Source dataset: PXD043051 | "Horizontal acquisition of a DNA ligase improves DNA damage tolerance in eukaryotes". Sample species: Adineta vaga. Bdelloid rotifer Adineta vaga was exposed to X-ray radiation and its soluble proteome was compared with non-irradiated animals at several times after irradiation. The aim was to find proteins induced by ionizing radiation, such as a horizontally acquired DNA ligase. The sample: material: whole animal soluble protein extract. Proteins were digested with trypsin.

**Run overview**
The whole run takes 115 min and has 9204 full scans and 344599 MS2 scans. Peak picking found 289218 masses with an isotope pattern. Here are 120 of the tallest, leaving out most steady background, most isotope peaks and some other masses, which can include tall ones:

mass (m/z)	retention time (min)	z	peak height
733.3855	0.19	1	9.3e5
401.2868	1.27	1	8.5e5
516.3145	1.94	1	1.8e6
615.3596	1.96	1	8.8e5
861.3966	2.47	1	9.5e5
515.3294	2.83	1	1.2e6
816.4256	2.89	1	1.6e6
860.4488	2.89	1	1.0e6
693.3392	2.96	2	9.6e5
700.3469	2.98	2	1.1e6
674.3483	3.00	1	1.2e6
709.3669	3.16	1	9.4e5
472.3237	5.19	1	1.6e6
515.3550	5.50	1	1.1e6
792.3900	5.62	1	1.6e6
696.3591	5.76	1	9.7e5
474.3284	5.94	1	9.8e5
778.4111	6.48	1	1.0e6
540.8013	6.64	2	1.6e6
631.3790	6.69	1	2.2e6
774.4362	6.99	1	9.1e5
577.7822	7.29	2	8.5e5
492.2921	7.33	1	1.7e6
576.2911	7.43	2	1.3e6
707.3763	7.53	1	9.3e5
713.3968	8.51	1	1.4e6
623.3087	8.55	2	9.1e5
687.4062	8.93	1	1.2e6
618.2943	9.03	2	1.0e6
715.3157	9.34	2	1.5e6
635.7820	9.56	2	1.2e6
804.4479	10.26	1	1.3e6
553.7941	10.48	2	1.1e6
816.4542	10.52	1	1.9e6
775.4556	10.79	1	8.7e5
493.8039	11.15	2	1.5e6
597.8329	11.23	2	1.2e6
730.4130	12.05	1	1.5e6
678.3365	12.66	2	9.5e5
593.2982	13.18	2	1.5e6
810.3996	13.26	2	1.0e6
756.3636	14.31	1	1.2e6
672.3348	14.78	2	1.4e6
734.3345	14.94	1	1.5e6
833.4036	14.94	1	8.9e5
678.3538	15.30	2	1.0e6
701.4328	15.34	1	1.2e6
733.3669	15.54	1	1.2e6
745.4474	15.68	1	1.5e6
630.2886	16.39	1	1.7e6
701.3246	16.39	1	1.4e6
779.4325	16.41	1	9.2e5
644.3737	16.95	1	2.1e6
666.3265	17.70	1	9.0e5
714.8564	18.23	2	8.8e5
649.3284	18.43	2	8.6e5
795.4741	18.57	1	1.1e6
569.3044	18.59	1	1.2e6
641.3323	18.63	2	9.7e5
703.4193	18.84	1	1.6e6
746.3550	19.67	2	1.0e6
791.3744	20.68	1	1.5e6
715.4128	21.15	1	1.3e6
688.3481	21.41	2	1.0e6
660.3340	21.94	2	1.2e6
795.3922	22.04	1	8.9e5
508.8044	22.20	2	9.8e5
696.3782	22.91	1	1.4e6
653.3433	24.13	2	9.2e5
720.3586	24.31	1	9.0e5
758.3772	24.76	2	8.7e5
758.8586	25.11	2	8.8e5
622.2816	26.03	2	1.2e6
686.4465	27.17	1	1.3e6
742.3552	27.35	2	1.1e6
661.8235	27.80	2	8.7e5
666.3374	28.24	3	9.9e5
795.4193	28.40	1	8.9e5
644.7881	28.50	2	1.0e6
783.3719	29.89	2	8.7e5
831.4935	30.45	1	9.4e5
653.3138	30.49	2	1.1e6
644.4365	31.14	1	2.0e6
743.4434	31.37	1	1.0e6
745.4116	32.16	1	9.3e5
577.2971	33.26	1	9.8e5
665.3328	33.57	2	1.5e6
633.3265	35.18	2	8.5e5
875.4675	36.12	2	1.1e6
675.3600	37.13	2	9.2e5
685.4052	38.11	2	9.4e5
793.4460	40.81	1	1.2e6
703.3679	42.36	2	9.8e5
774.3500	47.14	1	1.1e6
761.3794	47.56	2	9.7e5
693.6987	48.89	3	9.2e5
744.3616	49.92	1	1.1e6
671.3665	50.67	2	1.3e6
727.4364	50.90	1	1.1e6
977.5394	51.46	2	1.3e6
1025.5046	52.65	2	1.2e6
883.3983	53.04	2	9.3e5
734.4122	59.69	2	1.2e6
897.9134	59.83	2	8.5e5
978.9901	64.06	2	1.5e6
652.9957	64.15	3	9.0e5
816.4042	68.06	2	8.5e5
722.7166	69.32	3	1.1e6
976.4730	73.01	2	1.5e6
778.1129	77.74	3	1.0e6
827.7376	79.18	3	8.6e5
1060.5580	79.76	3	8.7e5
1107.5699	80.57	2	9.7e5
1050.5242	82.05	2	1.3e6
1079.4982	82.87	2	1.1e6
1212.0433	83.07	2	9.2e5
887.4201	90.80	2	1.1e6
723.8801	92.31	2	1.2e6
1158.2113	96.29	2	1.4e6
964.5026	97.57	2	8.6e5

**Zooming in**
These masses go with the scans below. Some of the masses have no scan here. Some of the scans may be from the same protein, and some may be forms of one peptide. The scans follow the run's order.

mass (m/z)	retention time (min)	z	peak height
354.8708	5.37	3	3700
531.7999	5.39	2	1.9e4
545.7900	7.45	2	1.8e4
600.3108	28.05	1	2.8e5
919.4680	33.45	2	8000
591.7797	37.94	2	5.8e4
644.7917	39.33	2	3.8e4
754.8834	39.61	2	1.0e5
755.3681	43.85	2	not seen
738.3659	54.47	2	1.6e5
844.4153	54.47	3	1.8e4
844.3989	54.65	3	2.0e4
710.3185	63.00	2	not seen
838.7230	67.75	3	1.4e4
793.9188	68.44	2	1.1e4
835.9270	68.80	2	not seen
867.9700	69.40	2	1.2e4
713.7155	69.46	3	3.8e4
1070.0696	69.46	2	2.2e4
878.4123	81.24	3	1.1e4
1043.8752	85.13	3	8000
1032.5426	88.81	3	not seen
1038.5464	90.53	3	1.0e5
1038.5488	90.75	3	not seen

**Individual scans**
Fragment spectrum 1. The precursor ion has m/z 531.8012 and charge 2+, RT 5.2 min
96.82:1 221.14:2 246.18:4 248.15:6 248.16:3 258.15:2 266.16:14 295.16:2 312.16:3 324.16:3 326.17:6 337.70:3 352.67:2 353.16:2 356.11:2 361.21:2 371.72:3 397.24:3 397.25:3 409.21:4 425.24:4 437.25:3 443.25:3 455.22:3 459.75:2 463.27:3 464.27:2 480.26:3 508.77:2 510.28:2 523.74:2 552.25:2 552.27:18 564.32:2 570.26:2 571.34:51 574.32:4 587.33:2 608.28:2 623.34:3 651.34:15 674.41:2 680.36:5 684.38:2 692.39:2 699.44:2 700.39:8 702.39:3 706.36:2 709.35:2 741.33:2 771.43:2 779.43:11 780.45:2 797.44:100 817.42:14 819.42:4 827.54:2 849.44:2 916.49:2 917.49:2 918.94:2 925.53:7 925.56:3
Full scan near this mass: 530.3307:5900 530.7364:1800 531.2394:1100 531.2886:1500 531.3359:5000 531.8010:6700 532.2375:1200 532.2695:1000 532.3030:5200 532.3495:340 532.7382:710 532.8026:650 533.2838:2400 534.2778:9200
Assignments:
ion	m/z
y2	246.18
y3	361.21
y5	571.34
y6	700.39
y7	797.44
y8	925.53
y8++	463.27
b2	266.16
b5++	295.16
b6	702.39
b7	817.42
b7++	409.21
b8	916.49
y7-H2O	779.43
b2-H2O	248.15
b6-H2O	684.38
int(PEP)	324.16
int(PID)	326.17
int(PIDV)	425.24
int(EPID)	455.22
int(PEPID)	552.27
int(PEPIDV)	651.34
Call: HKPEPIDVK
Conf.: confident

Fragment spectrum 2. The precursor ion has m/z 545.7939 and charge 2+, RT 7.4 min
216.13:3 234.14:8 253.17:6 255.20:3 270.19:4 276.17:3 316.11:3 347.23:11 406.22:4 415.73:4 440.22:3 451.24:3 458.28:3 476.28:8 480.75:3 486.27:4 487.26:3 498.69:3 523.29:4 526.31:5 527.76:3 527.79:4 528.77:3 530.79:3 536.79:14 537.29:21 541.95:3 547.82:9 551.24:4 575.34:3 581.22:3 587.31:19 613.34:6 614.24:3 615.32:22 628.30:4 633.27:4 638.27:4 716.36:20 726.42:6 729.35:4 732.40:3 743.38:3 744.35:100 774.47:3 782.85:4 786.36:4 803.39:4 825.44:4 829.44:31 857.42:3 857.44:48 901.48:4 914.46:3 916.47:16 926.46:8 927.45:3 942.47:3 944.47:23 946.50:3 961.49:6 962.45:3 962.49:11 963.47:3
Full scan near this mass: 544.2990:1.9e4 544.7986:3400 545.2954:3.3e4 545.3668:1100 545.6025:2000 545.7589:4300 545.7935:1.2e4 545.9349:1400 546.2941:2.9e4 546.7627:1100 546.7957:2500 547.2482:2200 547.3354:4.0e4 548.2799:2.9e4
Assignments:
ion	m/z
y2	234.14
y3	347.23
y4	476.28
b2	270.19
b4	486.27
b5	615.32
b6	744.35
b7	857.44
b8	944.47
y2-H2O	216.13
y5-H2O	587.31
y7-H2O	803.39
b2-NH3	253.17
b8-H2O	926.46
b8-NH3	927.45
a4	458.28
a6	716.36
a7	829.44
parent-H2O++	536.79
parent-NH3++	537.29
Call: LRESEELSK
Conf.: confident

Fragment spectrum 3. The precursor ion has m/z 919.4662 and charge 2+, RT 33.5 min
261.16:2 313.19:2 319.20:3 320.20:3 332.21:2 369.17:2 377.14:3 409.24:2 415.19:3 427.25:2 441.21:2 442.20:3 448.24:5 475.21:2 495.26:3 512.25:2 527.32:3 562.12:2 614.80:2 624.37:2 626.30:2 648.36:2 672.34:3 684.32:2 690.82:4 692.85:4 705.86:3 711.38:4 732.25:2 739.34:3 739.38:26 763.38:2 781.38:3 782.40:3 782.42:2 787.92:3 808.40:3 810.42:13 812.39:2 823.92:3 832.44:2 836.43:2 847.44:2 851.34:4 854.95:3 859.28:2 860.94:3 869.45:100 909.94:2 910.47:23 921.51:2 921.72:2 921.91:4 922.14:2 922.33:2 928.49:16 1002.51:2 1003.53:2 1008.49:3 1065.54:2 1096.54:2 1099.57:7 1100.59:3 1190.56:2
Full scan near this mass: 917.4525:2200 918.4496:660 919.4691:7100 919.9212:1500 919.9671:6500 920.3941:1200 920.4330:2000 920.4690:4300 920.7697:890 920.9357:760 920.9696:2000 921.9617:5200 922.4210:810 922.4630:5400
Assignments:
ion	m/z
y3	319.20
y4	448.24
y6	648.36
y9	1002.51
y10	1099.57
y15++	854.95
b3	415.19
b4	512.25
b5	626.30
b6	739.38
b7	836.43
a6	711.38
parent-H2O++	910.47
int(PEQS)	442.20
int(PEQSLE)	684.32
Call: EREPNIPPEQSLETAK
Conf.: confident

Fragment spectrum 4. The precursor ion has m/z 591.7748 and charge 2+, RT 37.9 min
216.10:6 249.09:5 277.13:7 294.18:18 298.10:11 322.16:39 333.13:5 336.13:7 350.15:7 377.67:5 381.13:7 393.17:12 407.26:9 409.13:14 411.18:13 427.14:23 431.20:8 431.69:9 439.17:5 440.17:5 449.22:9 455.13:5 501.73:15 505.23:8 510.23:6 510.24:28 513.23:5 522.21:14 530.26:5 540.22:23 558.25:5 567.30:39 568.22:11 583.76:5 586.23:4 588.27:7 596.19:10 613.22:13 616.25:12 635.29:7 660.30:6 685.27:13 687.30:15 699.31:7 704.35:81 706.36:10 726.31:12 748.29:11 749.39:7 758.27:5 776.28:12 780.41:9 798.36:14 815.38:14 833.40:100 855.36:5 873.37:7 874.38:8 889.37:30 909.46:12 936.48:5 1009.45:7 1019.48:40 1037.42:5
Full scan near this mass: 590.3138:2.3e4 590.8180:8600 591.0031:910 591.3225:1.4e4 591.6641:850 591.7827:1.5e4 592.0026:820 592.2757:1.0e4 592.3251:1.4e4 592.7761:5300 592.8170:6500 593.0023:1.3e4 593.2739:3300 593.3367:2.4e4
Assignments:
ion	m/z
y2	294.18
y3	407.26
y4	567.30
y5	704.35
y6	833.40
y7	1019.48
y7++	510.24
b2	350.15
b4	616.25
b5	776.28
b6	889.37
y6-H2O	815.38
y7-NH3++	501.73
b5-H2O	758.27
a2	322.16
a5	748.29
int(HC(+57.02))	298.10
int(EHC(+57.02)-H2O)	409.13
int(HC(+57.02)L)	411.18
int(EHC(+57.02))	427.14
int(EHC(+57.02)L)	540.22
int(HC(+57.02)LF)	558.25
int(WEHC(+57.02))	613.22
Call: YWEHC(+57.02)LFK
Conf.: confident

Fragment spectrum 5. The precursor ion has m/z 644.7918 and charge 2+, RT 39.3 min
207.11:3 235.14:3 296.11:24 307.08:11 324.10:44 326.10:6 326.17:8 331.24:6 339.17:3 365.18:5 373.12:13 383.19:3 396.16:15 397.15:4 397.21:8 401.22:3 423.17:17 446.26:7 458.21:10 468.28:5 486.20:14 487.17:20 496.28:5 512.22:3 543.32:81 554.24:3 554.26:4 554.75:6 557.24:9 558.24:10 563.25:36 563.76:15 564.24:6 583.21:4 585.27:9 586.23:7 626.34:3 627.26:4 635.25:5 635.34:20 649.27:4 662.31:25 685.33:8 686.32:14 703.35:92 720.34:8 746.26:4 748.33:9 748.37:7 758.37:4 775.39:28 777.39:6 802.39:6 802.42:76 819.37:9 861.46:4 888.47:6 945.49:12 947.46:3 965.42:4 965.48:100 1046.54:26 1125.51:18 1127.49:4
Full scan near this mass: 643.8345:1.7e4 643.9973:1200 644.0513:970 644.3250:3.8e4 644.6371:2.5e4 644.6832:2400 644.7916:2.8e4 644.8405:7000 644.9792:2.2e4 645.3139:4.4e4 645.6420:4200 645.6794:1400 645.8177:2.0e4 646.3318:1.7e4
Assignments:
ion	m/z
y3	331.24
y4	446.26
y5	543.32
y6	703.35
y7	802.42
y8	965.48
y9	1125.51
b2	324.10
b3	487.17
b4	586.23
b5	746.26
y6-H2O	685.33
y6-NH3	686.32
y8-H2O	947.46
y9-H2O++	554.26
y9-NH3++	554.75
a2	296.11
a4	558.24
int(PDI)	326.17
int(C(+57.02)PD)	373.12
int(PDIA)	397.21
int(C(+57.02)YV)	423.17
int(C(+57.02)PDI)	486.20
Call: YC(+57.02)YVC(+57.02)PDIAK
Conf.: confident

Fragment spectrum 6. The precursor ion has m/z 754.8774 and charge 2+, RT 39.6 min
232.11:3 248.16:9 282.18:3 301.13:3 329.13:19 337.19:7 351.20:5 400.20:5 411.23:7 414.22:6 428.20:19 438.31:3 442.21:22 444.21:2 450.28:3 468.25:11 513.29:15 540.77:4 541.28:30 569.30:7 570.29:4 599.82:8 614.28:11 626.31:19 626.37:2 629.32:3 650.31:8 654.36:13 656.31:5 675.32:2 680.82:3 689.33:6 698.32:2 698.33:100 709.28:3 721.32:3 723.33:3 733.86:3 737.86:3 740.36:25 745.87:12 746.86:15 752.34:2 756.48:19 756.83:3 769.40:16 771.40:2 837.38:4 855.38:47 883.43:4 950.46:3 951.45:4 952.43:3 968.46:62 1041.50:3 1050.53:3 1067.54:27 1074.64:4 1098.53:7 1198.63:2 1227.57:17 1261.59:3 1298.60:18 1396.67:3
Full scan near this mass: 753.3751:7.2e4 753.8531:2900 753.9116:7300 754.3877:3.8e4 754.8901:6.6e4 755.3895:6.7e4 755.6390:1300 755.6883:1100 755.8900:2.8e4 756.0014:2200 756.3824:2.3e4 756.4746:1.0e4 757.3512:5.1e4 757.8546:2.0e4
Assignments:
ion	m/z
y2	248.16
y3	411.23
y4	468.25
y5	569.30
y6	626.31
y7	740.36
y8	855.38
y8++	428.20
y9	968.46
y10	1067.54
y11	1227.57
y11++	614.28
y12	1298.60
y13++	698.33
b3	282.18
b4	442.21
b5	541.28
b6	654.36
b7	769.40
b8	883.43
b10	1041.50
b11	1098.53
b12	1261.59
y7-NH3	723.33
y8-H2O	837.38
y9-H2O	950.46
y13-H2O++	689.33
a4	414.22
a5	513.29
a6	626.37
parent-H2O++	745.87
int(PAC(+57.02))	329.13
int(PAC(+57.02)VID)	656.31
Call: LPAC(+57.02)VIDNGTGYTK
Conf.: confident

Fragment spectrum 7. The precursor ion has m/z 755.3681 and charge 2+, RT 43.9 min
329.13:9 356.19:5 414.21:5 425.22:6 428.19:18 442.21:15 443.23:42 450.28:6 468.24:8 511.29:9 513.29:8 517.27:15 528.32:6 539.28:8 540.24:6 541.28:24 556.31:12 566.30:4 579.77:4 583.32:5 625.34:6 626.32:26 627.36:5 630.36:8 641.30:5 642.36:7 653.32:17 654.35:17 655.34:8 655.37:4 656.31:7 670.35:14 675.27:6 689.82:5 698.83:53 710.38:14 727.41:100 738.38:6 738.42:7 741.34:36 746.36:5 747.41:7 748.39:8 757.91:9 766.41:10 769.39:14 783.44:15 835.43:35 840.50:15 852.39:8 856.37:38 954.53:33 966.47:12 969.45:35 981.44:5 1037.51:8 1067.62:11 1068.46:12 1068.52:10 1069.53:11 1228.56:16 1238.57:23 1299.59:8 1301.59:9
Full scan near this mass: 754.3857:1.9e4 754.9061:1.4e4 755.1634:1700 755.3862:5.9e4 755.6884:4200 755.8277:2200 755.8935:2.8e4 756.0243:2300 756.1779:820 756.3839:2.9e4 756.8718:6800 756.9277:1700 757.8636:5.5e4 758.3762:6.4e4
Compared with scan 6, this peptide measures about 0.98 Da heavier. Recurring here: that scan's b4, b5, b7, y4 and y6. Shifted by that mass: scan 6's y7 to 741.34, y8 to 856.37, y9 to 969.45, y10 to 1068.52, y11 to 1228.56.
Assignments:
ion	m/z
y4	468.24
y6	626.32
y7	741.34
y8	856.37
y9	969.45
y10	1068.52
y11	1228.56
y12	1299.59
y13++	698.83
b4	442.21
b5	541.28
b7	769.39
y12-H2O++	641.30
y13-H2O++	689.82
a5	513.29
parent-H2O++	746.36
int(PAC(+57.02))	329.13
int(PAC(+57.02)V)	428.19
int(PAC(+57.02)VID)	656.31
y10 isotope	1069.53
Call: LPAC(+57.02)VIDN(+0.98)GTGYTK
Conf.: confident

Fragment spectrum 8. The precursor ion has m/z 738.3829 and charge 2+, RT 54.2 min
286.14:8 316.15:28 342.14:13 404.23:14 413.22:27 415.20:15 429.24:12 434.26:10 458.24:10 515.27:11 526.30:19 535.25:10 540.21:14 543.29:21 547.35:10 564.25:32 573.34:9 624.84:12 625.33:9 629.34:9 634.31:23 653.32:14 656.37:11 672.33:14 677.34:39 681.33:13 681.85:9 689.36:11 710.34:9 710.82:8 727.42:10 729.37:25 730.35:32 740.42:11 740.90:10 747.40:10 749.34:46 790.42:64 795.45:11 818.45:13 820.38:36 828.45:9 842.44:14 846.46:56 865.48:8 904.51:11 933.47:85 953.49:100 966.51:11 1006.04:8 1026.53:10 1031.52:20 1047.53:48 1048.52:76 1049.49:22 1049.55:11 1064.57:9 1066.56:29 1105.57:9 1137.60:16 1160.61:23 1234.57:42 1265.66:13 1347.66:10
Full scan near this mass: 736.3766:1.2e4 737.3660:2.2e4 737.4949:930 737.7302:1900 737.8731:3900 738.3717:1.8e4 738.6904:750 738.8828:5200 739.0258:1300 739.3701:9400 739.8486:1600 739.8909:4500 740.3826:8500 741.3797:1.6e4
Assignments:
ion	m/z
y5	535.25
y6	634.31
y7	749.34
y8	820.38
y9	933.47
y11	1234.57
y12	1347.66
b4	543.29
b5	656.37
b6	727.42
b7	842.44
y9-H2O++	458.24
b7-NH3++	413.22
parent-H2O++	729.37
int(ADV)	286.14
int(IWD)	415.20
Call: KIWDLADVTSDGR
Conf.: confident

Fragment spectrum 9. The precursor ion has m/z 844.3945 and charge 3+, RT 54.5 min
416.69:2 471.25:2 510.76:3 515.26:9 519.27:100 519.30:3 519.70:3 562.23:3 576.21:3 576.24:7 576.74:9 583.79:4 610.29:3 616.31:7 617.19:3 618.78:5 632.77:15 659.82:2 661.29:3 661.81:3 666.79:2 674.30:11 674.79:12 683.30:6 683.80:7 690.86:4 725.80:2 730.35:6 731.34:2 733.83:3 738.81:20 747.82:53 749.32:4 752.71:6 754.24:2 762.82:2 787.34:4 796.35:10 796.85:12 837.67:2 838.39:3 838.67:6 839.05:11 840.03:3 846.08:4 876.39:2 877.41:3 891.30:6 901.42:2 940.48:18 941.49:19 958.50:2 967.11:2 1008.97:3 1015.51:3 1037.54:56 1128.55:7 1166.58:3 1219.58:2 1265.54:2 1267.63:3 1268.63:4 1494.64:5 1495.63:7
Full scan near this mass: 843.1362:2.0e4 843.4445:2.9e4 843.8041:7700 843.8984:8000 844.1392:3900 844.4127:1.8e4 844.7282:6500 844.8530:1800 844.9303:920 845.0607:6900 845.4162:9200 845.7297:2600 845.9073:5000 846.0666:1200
Assignments:
ion	m/z
y4	515.26
y5	616.31
y6	730.35
y8	940.48
y9	1037.54
y9++	519.27
y10	1166.58
y10++	583.79
y11	1267.63
y12++	690.86
y17++	1015.51
y19++	1128.55
y19+++	752.71
b5	617.19
b6	754.24
b7	891.30
b8++	519.70
b9++	576.24
b10++	632.77
b11++	683.30
b12	1494.64
b12++	747.82
b13++	796.35
b15++	901.42
b17++	1008.97
y9-NH3++	510.76
b11-H2O++	674.30
b12-H2O++	738.81
b13-H2O++	787.34
parent-H2O+++	838.39
b11-H2O++ isotope	674.79
b11++ isotope	683.80
b13++ isotope	796.85
y8 isotope	941.49
y11 isotope	1268.63
b12 isotope	1495.63
Call: C(+57.02)DPEDHHFLLTEPPLNTPENR
Conf.: confident

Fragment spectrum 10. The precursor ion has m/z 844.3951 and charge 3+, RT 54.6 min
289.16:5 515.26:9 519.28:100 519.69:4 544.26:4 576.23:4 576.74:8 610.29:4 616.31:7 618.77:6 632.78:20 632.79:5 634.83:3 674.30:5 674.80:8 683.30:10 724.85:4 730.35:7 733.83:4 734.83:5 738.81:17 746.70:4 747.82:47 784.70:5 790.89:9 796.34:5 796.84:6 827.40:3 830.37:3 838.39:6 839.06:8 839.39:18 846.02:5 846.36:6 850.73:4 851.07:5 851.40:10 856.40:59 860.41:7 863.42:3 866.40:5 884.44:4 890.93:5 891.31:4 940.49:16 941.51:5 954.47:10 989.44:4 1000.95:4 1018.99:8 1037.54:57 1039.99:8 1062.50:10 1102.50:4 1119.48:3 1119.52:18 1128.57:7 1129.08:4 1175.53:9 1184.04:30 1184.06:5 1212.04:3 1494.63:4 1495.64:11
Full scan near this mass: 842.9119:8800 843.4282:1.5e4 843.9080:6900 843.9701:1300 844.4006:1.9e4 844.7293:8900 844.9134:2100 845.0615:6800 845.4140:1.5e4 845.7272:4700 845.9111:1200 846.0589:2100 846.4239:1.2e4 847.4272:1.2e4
The same precursor as scan 9 and at about the same time. Recurring here: scan 9's b13++, y4, y5, y6, y8, y9, y9++ and y19++.
Assignments:
ion	m/z
y2	289.16
y4	515.26
y5	616.31
y6	730.35
y8	940.49
y9	1037.54
y9++	519.28
y19++	1128.57
b7	891.31
b8++	519.69
b9++	576.23
b10++	632.78
b11++	683.30
b12	1494.63
b12++	747.82
b13++	796.34
b11-H2O++	674.30
b12-H2O++	738.81
parent-H2O+++	838.39
b13++ isotope	796.84
Call: C(+57.02)DPEDHHFLLTEPPLNTPENR
Conf.: confident

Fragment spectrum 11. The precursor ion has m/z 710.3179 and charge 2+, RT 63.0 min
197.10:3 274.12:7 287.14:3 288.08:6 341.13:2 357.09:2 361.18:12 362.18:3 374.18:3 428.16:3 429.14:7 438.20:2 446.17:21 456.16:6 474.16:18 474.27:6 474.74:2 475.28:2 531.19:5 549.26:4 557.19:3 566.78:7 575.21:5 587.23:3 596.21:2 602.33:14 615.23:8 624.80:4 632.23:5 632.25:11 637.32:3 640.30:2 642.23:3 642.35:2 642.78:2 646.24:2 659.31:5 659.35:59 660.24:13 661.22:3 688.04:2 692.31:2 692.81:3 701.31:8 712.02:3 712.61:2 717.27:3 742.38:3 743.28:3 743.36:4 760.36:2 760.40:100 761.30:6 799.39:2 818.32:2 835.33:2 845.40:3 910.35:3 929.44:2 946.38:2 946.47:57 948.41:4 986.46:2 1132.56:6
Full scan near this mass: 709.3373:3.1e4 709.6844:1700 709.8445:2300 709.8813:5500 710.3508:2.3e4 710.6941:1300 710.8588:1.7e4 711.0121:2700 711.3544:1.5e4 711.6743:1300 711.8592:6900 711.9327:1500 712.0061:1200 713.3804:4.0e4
Assignments: nothing assigned
Call: unassigned

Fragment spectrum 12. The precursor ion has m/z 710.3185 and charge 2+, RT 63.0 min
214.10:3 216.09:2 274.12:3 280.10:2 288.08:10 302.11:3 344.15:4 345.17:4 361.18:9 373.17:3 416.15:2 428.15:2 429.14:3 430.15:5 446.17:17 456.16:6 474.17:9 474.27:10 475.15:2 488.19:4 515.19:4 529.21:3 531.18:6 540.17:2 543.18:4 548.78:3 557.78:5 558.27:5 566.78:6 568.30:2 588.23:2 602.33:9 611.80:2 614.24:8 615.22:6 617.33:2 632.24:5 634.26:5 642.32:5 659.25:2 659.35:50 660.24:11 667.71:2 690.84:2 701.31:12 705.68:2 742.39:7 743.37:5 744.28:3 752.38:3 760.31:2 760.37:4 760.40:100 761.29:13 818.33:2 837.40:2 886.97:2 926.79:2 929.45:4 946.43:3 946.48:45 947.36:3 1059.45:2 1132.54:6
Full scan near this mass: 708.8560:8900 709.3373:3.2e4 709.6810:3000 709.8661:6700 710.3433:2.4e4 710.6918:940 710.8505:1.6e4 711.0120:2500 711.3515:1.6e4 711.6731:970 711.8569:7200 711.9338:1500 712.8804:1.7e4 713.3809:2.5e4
Assignments: nothing assigned
Call: unidentified

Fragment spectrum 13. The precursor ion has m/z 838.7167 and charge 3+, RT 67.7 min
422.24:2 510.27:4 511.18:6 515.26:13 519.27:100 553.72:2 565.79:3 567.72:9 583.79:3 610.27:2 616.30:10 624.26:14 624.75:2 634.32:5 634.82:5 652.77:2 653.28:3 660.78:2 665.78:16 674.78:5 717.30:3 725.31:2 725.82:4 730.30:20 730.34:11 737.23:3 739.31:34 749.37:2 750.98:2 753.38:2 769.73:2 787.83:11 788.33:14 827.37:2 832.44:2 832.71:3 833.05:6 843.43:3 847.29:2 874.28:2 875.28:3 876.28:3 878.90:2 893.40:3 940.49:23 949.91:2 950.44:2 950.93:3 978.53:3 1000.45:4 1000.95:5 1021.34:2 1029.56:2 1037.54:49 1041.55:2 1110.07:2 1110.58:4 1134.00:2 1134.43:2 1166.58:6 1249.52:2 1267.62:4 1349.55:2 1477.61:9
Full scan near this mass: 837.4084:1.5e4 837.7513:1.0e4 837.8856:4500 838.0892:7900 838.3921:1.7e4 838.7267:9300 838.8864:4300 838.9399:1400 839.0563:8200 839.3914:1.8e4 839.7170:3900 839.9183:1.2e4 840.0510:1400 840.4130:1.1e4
Compared with scan 9, this peptide measures about 17.03 Da lighter. Recurring here: scan 9's y5, y6, y8, y9, y9++, y10, y10++ and y11. Moved by the same mass, divided by the ion's charge: that scan's b7 to 874.28, b8++ to 511.18, b9++ to 567.72, b10++ to 624.26, b11++ to 674.78.
Assignments:
ion	m/z
y4	515.26
y5	616.30
y6	730.34
y7	843.43
y8	940.49
y9	1037.54
y9++	519.27
y10	1166.58
y10++	583.79
y11	1267.62
y11++	634.32
b6	737.23
b7	874.28
b8	1021.34
b8++	511.18
b9	1134.43
b9++	567.72
b10++	624.26
b11++	674.78
b12	1477.61
b12++	739.31
b13++	787.83
b16++	949.91
b17++	1000.45
y9-H2O++	510.27
b11-H2O++	665.78
b12-H2O++	730.30
parent-H2O+++	832.71
parent-NH3+++	833.05
int(PPLN)	422.24
y11++ isotope	634.82
b13++ isotope	788.33
b7 isotope	875.28
b7 2nd isotope	876.28
b17++ isotope	1000.95
Call: C(+39.99)DPEDHHFLLTEPPLNTPENR
Conf.: leaning

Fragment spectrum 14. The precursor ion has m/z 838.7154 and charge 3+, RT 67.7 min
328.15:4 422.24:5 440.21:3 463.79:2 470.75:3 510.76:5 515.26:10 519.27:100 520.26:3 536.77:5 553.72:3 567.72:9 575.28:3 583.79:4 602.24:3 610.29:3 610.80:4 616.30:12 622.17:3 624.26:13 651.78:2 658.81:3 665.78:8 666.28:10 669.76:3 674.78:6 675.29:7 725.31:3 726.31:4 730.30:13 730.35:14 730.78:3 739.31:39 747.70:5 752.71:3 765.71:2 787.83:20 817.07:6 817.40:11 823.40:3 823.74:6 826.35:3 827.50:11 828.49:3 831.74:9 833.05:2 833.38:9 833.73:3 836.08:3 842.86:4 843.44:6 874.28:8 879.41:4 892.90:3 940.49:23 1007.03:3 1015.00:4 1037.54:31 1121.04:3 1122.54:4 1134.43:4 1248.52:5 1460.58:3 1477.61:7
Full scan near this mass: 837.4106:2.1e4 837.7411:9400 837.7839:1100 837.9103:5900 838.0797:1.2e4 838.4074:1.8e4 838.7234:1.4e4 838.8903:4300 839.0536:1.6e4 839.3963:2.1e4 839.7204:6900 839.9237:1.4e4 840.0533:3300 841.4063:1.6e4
Against scan 9, this peptide measures about 17.04 Da lighter. Recurring here: scan 9's y4, y5, y6, y8, y9, y9++, y10++ and y19+++. Shifted by that mass, divided by the ion's charge: that scan's b7 to 874.28, b9++ to 567.72, b10++ to 624.26, b11++ to 674.78, b12 to 1477.61.
Assignments:
ion	m/z
y4	515.26
y5	616.30
y6	730.35
y7	843.44
y8	940.49
y8++	470.75
y9	1037.54
y9++	519.27
y10++	583.79
y19+++	752.71
b7	874.28
b9	1134.43
b9++	567.72
b10++	624.26
b11++	674.78
b12	1477.61
b12++	739.31
b13++	787.83
b15++	892.90
y9-NH3++	510.76
y10-NH3++	575.28
b11-H2O++	665.78
b12-H2O++	730.30
parent-NH3+++	833.05
int(TEP)	328.15
int(PPLN)	422.24
b11-H2O++ isotope	666.28
b11++ isotope	675.29
Call: C(+39.99)DPEDHHFLLTEPPLNTPENR
Conf.: leaning

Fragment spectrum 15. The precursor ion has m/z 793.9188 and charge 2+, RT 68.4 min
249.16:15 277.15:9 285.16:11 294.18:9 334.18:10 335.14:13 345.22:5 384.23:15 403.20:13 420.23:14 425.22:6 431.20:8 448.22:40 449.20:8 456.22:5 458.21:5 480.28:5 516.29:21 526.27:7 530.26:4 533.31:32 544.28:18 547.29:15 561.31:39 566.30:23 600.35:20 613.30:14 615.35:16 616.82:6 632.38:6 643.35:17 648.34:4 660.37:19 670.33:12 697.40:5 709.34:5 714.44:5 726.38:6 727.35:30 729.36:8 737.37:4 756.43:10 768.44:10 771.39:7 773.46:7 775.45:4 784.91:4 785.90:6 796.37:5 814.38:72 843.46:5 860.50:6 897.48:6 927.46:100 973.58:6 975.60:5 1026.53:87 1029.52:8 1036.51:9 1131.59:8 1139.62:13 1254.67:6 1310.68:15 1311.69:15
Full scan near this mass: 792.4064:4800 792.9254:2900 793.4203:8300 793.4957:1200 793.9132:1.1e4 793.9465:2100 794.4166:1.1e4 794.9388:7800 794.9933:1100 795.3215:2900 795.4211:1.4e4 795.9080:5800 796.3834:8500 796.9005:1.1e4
Assignments:
ion	m/z
y2	294.18
y3	425.22
y4	526.27
y5	613.30
y6	670.33
y7	727.35
y8	814.38
y9	927.46
y10	1026.53
y11	1139.62
y13	1310.68
y14++	737.37
b2	277.15
b3	334.18
b4	448.22
b5	561.31
b6	660.37
b7	773.46
b8	860.50
y7-H2O	709.34
y8-H2O	796.37
b4-NH3	431.20
b5-NH3	544.28
b6-NH3	643.35
b7-NH3	756.43
b8-NH3	843.46
a2	249.16
a5	533.31
a6	632.38
parent-H2O++	784.91
int(GNI)	285.16
int(YGN)	335.14
int(GNIV)	384.23
y13 isotope	1311.69
Call: LYGNIVLSGGSTMFK
Conf.: confident

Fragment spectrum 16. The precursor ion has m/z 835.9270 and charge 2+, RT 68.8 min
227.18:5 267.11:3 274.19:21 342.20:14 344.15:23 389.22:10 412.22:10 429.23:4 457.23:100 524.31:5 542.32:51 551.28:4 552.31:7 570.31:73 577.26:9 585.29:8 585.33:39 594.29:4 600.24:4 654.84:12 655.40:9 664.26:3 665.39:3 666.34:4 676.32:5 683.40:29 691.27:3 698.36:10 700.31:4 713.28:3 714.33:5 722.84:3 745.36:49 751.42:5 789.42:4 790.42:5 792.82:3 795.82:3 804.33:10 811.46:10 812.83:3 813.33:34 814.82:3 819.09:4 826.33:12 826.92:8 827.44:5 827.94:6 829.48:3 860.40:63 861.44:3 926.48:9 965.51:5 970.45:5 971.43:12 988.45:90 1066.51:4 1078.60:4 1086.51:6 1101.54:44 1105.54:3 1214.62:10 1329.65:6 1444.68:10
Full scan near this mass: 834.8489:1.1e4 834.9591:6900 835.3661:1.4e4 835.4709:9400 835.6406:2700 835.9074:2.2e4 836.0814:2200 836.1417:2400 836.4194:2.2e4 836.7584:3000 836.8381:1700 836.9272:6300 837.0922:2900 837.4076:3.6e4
Assignments:
ion	m/z
y2	274.19
y3	389.22
y5	585.33
y6	745.36
y7	860.40
y8	988.45
y9	1101.54
y9++	551.28
y10	1214.62
y11	1329.65
y12	1444.68
y12++	722.84
b2	227.18
b3	342.20
b4	457.23
b5	570.31
b6	683.40
b7	811.46
b8	926.48
b9	1086.51
y8-H2O	970.45
y8-NH3	971.43
y12-NH3++	714.33
b5-H2O	552.31
b6-H2O	665.39
a4	429.23
a5	542.32
a6	655.40
parent-H2O++	826.92
int(IDD)	344.15
Call: LIDDIIQDC(+57.02)PVDVR
Conf.: confident

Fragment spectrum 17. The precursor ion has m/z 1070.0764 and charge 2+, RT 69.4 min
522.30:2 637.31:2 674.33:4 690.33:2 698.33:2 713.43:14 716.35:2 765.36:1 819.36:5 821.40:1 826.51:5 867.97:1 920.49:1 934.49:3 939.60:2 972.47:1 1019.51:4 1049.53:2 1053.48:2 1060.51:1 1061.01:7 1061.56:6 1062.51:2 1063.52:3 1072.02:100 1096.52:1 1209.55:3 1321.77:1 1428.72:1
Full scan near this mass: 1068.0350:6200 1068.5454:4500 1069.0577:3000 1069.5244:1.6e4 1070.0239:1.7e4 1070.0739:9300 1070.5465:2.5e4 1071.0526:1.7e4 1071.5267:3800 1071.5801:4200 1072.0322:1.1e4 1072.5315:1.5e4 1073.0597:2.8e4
Assignments:
ion	m/z
y7	713.43
y8	826.51
y9	939.60
y16++	867.97
b7	690.33
b8	819.36
b10	1053.48
parent-NH3++	1061.56
Call: LGYAGNNEPHFIIPSAIAVR
Conf.: fairly confident

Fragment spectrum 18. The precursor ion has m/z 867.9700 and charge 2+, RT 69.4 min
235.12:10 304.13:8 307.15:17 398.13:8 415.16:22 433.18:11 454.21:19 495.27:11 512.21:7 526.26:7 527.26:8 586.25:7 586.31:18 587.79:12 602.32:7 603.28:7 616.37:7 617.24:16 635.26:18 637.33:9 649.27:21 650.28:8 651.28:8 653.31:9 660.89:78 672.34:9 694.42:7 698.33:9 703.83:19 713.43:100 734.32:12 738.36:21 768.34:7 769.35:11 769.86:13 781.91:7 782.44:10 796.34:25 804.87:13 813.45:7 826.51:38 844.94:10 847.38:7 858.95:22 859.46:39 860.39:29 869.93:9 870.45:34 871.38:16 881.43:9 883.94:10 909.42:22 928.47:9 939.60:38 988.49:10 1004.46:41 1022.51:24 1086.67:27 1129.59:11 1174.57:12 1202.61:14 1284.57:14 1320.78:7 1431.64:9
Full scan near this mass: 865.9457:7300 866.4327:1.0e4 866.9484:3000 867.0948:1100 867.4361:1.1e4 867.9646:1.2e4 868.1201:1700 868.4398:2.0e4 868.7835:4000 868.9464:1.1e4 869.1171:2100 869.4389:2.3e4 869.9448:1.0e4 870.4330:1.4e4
Against scan 17, the neutral mass is about 404.21 Da lighter. Recurring here: scan 17's y7, y8 and y9. Shifted by that mass: scan 17's b8 to 415.16 (b4 here), b10 to 649.27 (b6 here).
Assignments:
ion	m/z
y6	616.37
y7	713.43
y8	826.51
y9	939.60
y10	1086.67
y12	1320.78
y12++	660.89
y14++	782.44
b4	415.16
b5	512.21
b6	649.27
b7	796.34
b8	909.42
b9	1022.51
b4-NH3	398.13
a7	768.34
a8	881.43
parent-H2O++	858.95
parent-NH3++	859.46
int(PH)	235.12
int(PHFI)	495.27
Call: GNNEPHFIIPSAIAVR
Conf.: confident

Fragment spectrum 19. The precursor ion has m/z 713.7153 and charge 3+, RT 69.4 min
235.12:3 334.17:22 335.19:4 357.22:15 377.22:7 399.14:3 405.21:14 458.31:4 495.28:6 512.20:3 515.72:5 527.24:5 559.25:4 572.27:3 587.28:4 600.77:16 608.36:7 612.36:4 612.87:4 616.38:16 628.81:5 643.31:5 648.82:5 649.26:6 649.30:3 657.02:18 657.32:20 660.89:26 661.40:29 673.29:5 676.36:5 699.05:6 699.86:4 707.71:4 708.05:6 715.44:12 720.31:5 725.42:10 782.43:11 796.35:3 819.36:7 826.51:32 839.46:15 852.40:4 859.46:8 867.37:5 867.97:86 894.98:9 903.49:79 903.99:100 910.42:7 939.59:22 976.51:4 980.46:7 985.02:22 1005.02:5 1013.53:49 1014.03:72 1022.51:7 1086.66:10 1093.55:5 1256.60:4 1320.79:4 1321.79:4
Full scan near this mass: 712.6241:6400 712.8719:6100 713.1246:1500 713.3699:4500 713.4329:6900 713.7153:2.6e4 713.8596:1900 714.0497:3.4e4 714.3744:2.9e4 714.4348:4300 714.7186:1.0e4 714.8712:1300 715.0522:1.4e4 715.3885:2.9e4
The same neutral mass as scan 17, in a different charge state and at about the same time. Shared peaks include that scan's b8, y8, y9 and y16++.
Assignments:
ion	m/z
y4	458.31
y6	616.38
y7++	357.22
y8	826.51
y9	939.59
y10	1086.66
y11++	612.36
y12	1320.79
y12++	660.89
y13++	725.42
y14++	782.43
y15++	839.46
y16++	867.97
y17++	903.49
y18++	985.02
y18+++	657.02
y19++	1013.53
b3	334.17
b4	405.21
b8	819.36
b10++	527.24
b11++	600.77
b12++	657.32
y16-NH3++	859.46
y17-NH3++	894.98
y18-NH3++	976.51
y19-NH3++	1005.02
b6-NH3	559.25
b7-NH3	673.29
a4	377.22
parent-H2O+++	707.71
parent-NH3+++	708.05
int(PH)	235.12
int(PHFII)	608.36
y11++ isotope	612.87
y12++ isotope	661.40
y17++ isotope	903.99
y19++ isotope	1014.03
y12 isotope	1321.79
Call: LGYAGNNEPHFIIPSAIAVR
Conf.: confident

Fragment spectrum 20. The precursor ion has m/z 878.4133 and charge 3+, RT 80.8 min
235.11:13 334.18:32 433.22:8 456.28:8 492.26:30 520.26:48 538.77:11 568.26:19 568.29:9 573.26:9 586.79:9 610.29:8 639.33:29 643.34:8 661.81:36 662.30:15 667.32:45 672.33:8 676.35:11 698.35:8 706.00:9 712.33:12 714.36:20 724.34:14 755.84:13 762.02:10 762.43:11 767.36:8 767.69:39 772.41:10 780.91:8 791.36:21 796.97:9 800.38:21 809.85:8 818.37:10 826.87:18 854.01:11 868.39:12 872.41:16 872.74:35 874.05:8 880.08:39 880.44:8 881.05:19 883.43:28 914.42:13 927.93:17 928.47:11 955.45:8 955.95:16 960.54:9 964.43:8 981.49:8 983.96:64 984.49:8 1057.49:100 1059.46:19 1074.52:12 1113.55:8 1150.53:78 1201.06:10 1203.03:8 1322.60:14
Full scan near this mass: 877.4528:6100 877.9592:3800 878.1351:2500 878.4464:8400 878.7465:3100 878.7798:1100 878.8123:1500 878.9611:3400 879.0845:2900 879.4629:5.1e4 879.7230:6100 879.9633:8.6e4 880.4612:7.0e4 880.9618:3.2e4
Assignments:
ion	m/z
y4	573.26
y5	672.33
y7	964.43
y10	1322.60
y10++	661.81
y11++	712.33
y12++	755.84
y13++	791.36
y14++	826.87
y15++	883.43
y17++	955.45
y18++	983.96
y19++	1057.49
y20++	1150.53
y20+++	767.36
y21+++	800.38
b2	235.11
b3	334.18
b4	520.26
b5	667.32
b6	724.34
b8	868.39
b9	981.49
y14-NH3++	818.37
a4	492.26
a5	639.33
parent-H2O+++	872.41
parent-NH3+++	872.74
int(VWF)	433.22
y17++ isotope	955.95
Call: YAVWFGGSLAASTPNFYEVC(+57.02)HTR
Conf.: confident

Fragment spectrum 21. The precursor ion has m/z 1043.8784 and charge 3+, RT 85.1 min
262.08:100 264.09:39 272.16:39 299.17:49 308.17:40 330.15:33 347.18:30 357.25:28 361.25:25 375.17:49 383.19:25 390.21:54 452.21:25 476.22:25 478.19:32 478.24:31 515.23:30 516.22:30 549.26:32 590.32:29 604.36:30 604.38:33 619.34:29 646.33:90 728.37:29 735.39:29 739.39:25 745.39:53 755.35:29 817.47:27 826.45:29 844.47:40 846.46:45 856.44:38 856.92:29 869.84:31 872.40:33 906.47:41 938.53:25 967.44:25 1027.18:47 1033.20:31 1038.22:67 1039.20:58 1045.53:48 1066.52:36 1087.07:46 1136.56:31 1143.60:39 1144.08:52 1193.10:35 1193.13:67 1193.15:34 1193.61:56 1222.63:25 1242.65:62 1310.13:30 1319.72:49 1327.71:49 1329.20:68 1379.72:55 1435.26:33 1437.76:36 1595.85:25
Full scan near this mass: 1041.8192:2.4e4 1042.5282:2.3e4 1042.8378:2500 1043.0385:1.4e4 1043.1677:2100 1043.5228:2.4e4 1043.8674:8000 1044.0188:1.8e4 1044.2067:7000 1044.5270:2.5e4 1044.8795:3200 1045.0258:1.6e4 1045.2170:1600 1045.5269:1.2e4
Assignments:
ion	m/z
y6	604.36
y13	1319.72
y23++	1143.60
y24++	1193.13
y25++	1242.65
y27++	1327.71
b2	262.08
b3	375.17
b4	476.22
b6	646.33
b7	745.39
b8	844.47
b5-H2O	515.23
b5-NH3	516.22
b7-NH3	728.37
b8-H2O	826.45
a3	347.18
parent-NH3+++	1038.22
int(LTG)	272.16
int(PVAD)	383.19
Call: NM(+15.99)LTGLVVDSGDGVTHVVPVADGYLIGSSIK
Conf.: fairly confident

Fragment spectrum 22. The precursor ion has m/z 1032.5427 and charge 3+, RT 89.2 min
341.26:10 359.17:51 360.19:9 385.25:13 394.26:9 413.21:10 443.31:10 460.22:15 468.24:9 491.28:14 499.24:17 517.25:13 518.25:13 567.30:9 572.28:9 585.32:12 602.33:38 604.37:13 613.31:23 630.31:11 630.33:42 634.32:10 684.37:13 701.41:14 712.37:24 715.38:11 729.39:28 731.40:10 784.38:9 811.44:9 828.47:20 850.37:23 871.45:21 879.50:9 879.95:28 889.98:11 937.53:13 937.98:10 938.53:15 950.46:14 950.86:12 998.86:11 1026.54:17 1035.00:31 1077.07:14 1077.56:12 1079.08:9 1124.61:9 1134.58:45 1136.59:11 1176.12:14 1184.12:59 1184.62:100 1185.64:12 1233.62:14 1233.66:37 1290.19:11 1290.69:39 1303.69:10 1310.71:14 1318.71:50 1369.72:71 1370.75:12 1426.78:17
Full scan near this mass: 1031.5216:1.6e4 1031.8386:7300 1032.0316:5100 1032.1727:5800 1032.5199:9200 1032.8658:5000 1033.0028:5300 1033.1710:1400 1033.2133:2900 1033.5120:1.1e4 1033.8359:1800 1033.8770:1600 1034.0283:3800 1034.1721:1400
Assignments:
ion	m/z
y5	491.28
y6	604.37
y9	937.53
y22++	1077.07
y23++	1134.58
y24++	1184.12
y25++	1233.66
y26++	1290.19
y27++	1318.71
b3	359.17
b4	460.22
b5	517.25
b6	630.33
b7	729.39
b8	828.47
y19-H2O++	938.53
b5-H2O	499.24
b6-NH3	613.31
b7-NH3	712.37
b8-NH3	811.44
b18-H2O++	879.95
a6	602.33
a7	701.41
parent-H2O+++	1026.54
int(LTGL)	385.25
y24++ isotope	1184.62
Call: NMLTGLVVDSGDGVT(-18.01)HVVPVADGYLIGSSIK
Conf.: doubtful
Also possible: NMLTGLVVDS(-18.01)GDGVTHVVPVADGYLIGSSIK, doubtful; NMLTGLVVDSGDGVTHVVPVAD(-18.01)GYLIGSSIK, doubtful; NMLTGLVVDSGD(-18.01)GVTHVVPVADGYLIGSSIK, doubtful

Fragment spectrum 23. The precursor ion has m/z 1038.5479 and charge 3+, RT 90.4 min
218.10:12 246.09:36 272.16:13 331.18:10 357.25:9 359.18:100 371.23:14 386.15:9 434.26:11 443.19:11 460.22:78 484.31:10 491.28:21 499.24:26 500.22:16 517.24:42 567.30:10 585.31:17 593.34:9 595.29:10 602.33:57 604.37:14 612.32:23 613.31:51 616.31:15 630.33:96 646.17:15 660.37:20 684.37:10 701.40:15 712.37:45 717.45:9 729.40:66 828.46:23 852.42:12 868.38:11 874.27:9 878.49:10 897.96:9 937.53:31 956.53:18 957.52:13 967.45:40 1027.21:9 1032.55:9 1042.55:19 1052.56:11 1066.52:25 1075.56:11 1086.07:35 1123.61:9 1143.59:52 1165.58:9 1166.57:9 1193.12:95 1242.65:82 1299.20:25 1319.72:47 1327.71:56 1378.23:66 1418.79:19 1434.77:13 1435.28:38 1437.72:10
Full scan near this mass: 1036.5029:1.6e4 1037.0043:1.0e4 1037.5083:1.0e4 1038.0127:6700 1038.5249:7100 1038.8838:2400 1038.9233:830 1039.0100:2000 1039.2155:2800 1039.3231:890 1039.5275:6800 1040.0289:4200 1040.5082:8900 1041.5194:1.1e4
Relative to scan 21, this peptide measures about 15.99 Da lighter. Recurring here: scan 21's y6, y13, y23++, y24++, y25++ and y27++. Moved by the same mass: that scan's b2 to 246.09, b3 to 359.18, b4 to 460.22, b6 to 630.33, b7 to 729.40.
Assignments:
ion	m/z
y4	434.26
y5	491.28
y6	604.37
y7	717.45
y9	937.53
y10	1052.56
y11	1123.61
y13	1319.72
y13++	660.37
y14	1418.79
y17++	878.49
y19++	956.53
y21++	1042.55
y22++	1086.07
y23++	1143.59
y24++	1193.12
y25++	1242.65
y26++	1299.20
y27++	1327.71
y28++	1378.23
y29++	1434.77
b2	246.09
b3	359.18
b4	460.22
b5	517.24
b6	630.33
b7	729.40
b8	828.46
b18++	897.96
b4-NH3	443.19
b5-H2O	499.24
b5-NH3	500.22
b6-H2O	612.32
b6-NH3	613.31
b7-NH3	712.37
a2	218.10
a3	331.18
a6	602.33
a7	701.40
parent-H2O+++	1032.55
int(TGLV)	371.23
y29++ isotope	1435.28
Call: NMLTGLVVDSGDGVTHVVPVADGYLIGSSIK
Conf.: confident

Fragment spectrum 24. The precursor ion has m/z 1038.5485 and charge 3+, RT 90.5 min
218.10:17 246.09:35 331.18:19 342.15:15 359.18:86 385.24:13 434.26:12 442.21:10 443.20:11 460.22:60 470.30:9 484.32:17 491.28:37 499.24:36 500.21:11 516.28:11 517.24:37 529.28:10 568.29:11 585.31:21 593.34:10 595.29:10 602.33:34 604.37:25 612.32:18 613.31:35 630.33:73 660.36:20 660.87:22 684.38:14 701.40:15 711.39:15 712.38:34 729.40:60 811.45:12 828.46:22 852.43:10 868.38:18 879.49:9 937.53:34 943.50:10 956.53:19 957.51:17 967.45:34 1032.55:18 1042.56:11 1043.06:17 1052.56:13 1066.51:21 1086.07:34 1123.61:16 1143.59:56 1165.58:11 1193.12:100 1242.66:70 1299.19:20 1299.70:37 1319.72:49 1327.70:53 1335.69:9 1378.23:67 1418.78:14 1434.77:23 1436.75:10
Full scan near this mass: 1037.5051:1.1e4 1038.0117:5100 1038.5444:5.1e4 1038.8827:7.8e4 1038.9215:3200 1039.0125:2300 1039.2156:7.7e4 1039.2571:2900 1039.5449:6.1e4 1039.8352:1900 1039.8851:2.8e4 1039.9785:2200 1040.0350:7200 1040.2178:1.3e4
Same precursor as scan 23 and at about the same time. Shared peaks include scan 23's y22++, y23++, y24++, y25++, y26++, y27++, y28++ and y29++.
Assignments:
ion	m/z
y4	434.26
y5	491.28
y6	604.37
y9	937.53
y10	1052.56
y11	1123.61
y13	1319.72
y13++	660.36
y14	1418.78
y19++	956.53
y21++	1042.56
y22++	1086.07
y23++	1143.59
y24++	1193.12
y25++	1242.66
y26++	1299.19
y27++	1327.70
y28++	1378.23
y29++	1434.77
b2	246.09
b3	359.18
b4	460.22
b5	517.24
b6	630.33
b7	729.40
b8	828.46
b9	943.50
b3-NH3	342.15
b4-H2O	442.21
b4-NH3	443.20
b5-H2O	499.24
b5-NH3	500.21
b6-H2O	612.32
b6-NH3	613.31
b7-H2O	711.39
b7-NH3	712.38
a2	218.10
a3	331.18
a6	602.33
a7	701.40
parent-H2O+++	1032.55
int(LTGL)	385.24
y13++ isotope	660.87
y21++ isotope	1043.06
y26++ isotope	1299.70
Call: NMLTGLVVDSGDGVTHVVPVADGYLIGSSIK
Conf.: confident

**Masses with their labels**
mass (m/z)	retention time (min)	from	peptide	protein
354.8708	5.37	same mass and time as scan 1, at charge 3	HKPEPIDVK	Actin-related protein 3 (A0A814CHX1)
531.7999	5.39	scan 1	HKPEPIDVK	Actin-related protein 3 (A0A814CHX1)
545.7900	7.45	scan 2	LRESEELSK	Actin-related protein 3 (A0A814CHX1)
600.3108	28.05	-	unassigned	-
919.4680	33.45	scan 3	EREPNIPPEQSLETAK	Actin-related protein 3 (A0A814CHX1)
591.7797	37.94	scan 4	YWEHC(+57.02)LFK	Actin-related protein 3 (A0A814CHX1)
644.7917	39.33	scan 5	YC(+57.02)YVC(+57.02)PDIAK	Actin-related protein 3 (A0A814CHX1)
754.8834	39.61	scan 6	LPAC(+57.02)VIDNGTGYTK	Actin-related protein 3 (A0A814CHX1)
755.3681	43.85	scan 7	LPAC(+57.02)VIDN(+0.98)GTGYTK	Actin-related protein 3 (A0A814CHX1)
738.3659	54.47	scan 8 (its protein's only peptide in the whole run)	KIWDLADVTSDGR	Intersectin-1 (A0A815KR00) (rests on one peptide)
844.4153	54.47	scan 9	C(+57.02)DPEDHHFLLTEPPLNTPENR	Actin-related protein 3 (A0A814CHX1)
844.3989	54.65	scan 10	C(+57.02)DPEDHHFLLTEPPLNTPENR	Actin-related protein 3 (A0A814CHX1)
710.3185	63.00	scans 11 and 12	unassigned	-
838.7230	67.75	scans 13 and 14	C(+39.99)DPEDHHFLLTEPPLNTPENR (uncertain)	Actin-related protein 3 (A0A814CHX1), if the peptide is right
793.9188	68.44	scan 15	LYGNIVLSGGSTMFK	a variant or close relative of Actin-related protein 3 (A0A814CHX1)
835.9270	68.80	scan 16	LIDDIIQDC(+57.02)PVDVR	Actin-related protein 3 (A0A814CHX1)
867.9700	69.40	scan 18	GNNEPHFIIPSAIAVR	Actin-related protein 3 (A0A814CHX1)
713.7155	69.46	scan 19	LGYAGNNEPHFIIPSAIAVR	Actin-related protein 3 (A0A814CHX1)
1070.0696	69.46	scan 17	LGYAGNNEPHFIIPSAIAVR	Actin-related protein 3 (A0A814CHX1)
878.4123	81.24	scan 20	YAVWFGGSLAASTPNFYEVC(+57.02)HTR	Actin-related protein 3 (A0A814CHX1)
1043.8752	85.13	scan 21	NM(+15.99)LTGLVVDSGDGVTHVVPVADGYLIGSSIK	Actin-related protein 3 (A0A814CHX1)
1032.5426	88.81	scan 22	NMLTGLVVDSGDGVT(-18.01)HVVPVADGYLIGSSIK (only a guess)	Actin-related protein 3 (A0A814CHX1), if the peptide is right
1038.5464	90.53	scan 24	NMLTGLVVDSGDGVTHVVPVADGYLIGSSIK	Actin-related protein 3 (A0A814CHX1)
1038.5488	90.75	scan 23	NMLTGLVVDSGDGVTHVVPVADGYLIGSSIK	Actin-related protein 3 (A0A814CHX1)

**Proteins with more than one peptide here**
- Scans 1, 2, 3, 4, 5, 6, 7, 9, 10, 15, 16, 17, 18, 19, 20, 21, 23 and 24: 13 peptides of Actin-related protein 3 (BJG266_LOCUS10751, A0A814CHX1, Adineta steineri) or of its close relatives. Scans 13, 14 and 22 may belong here too.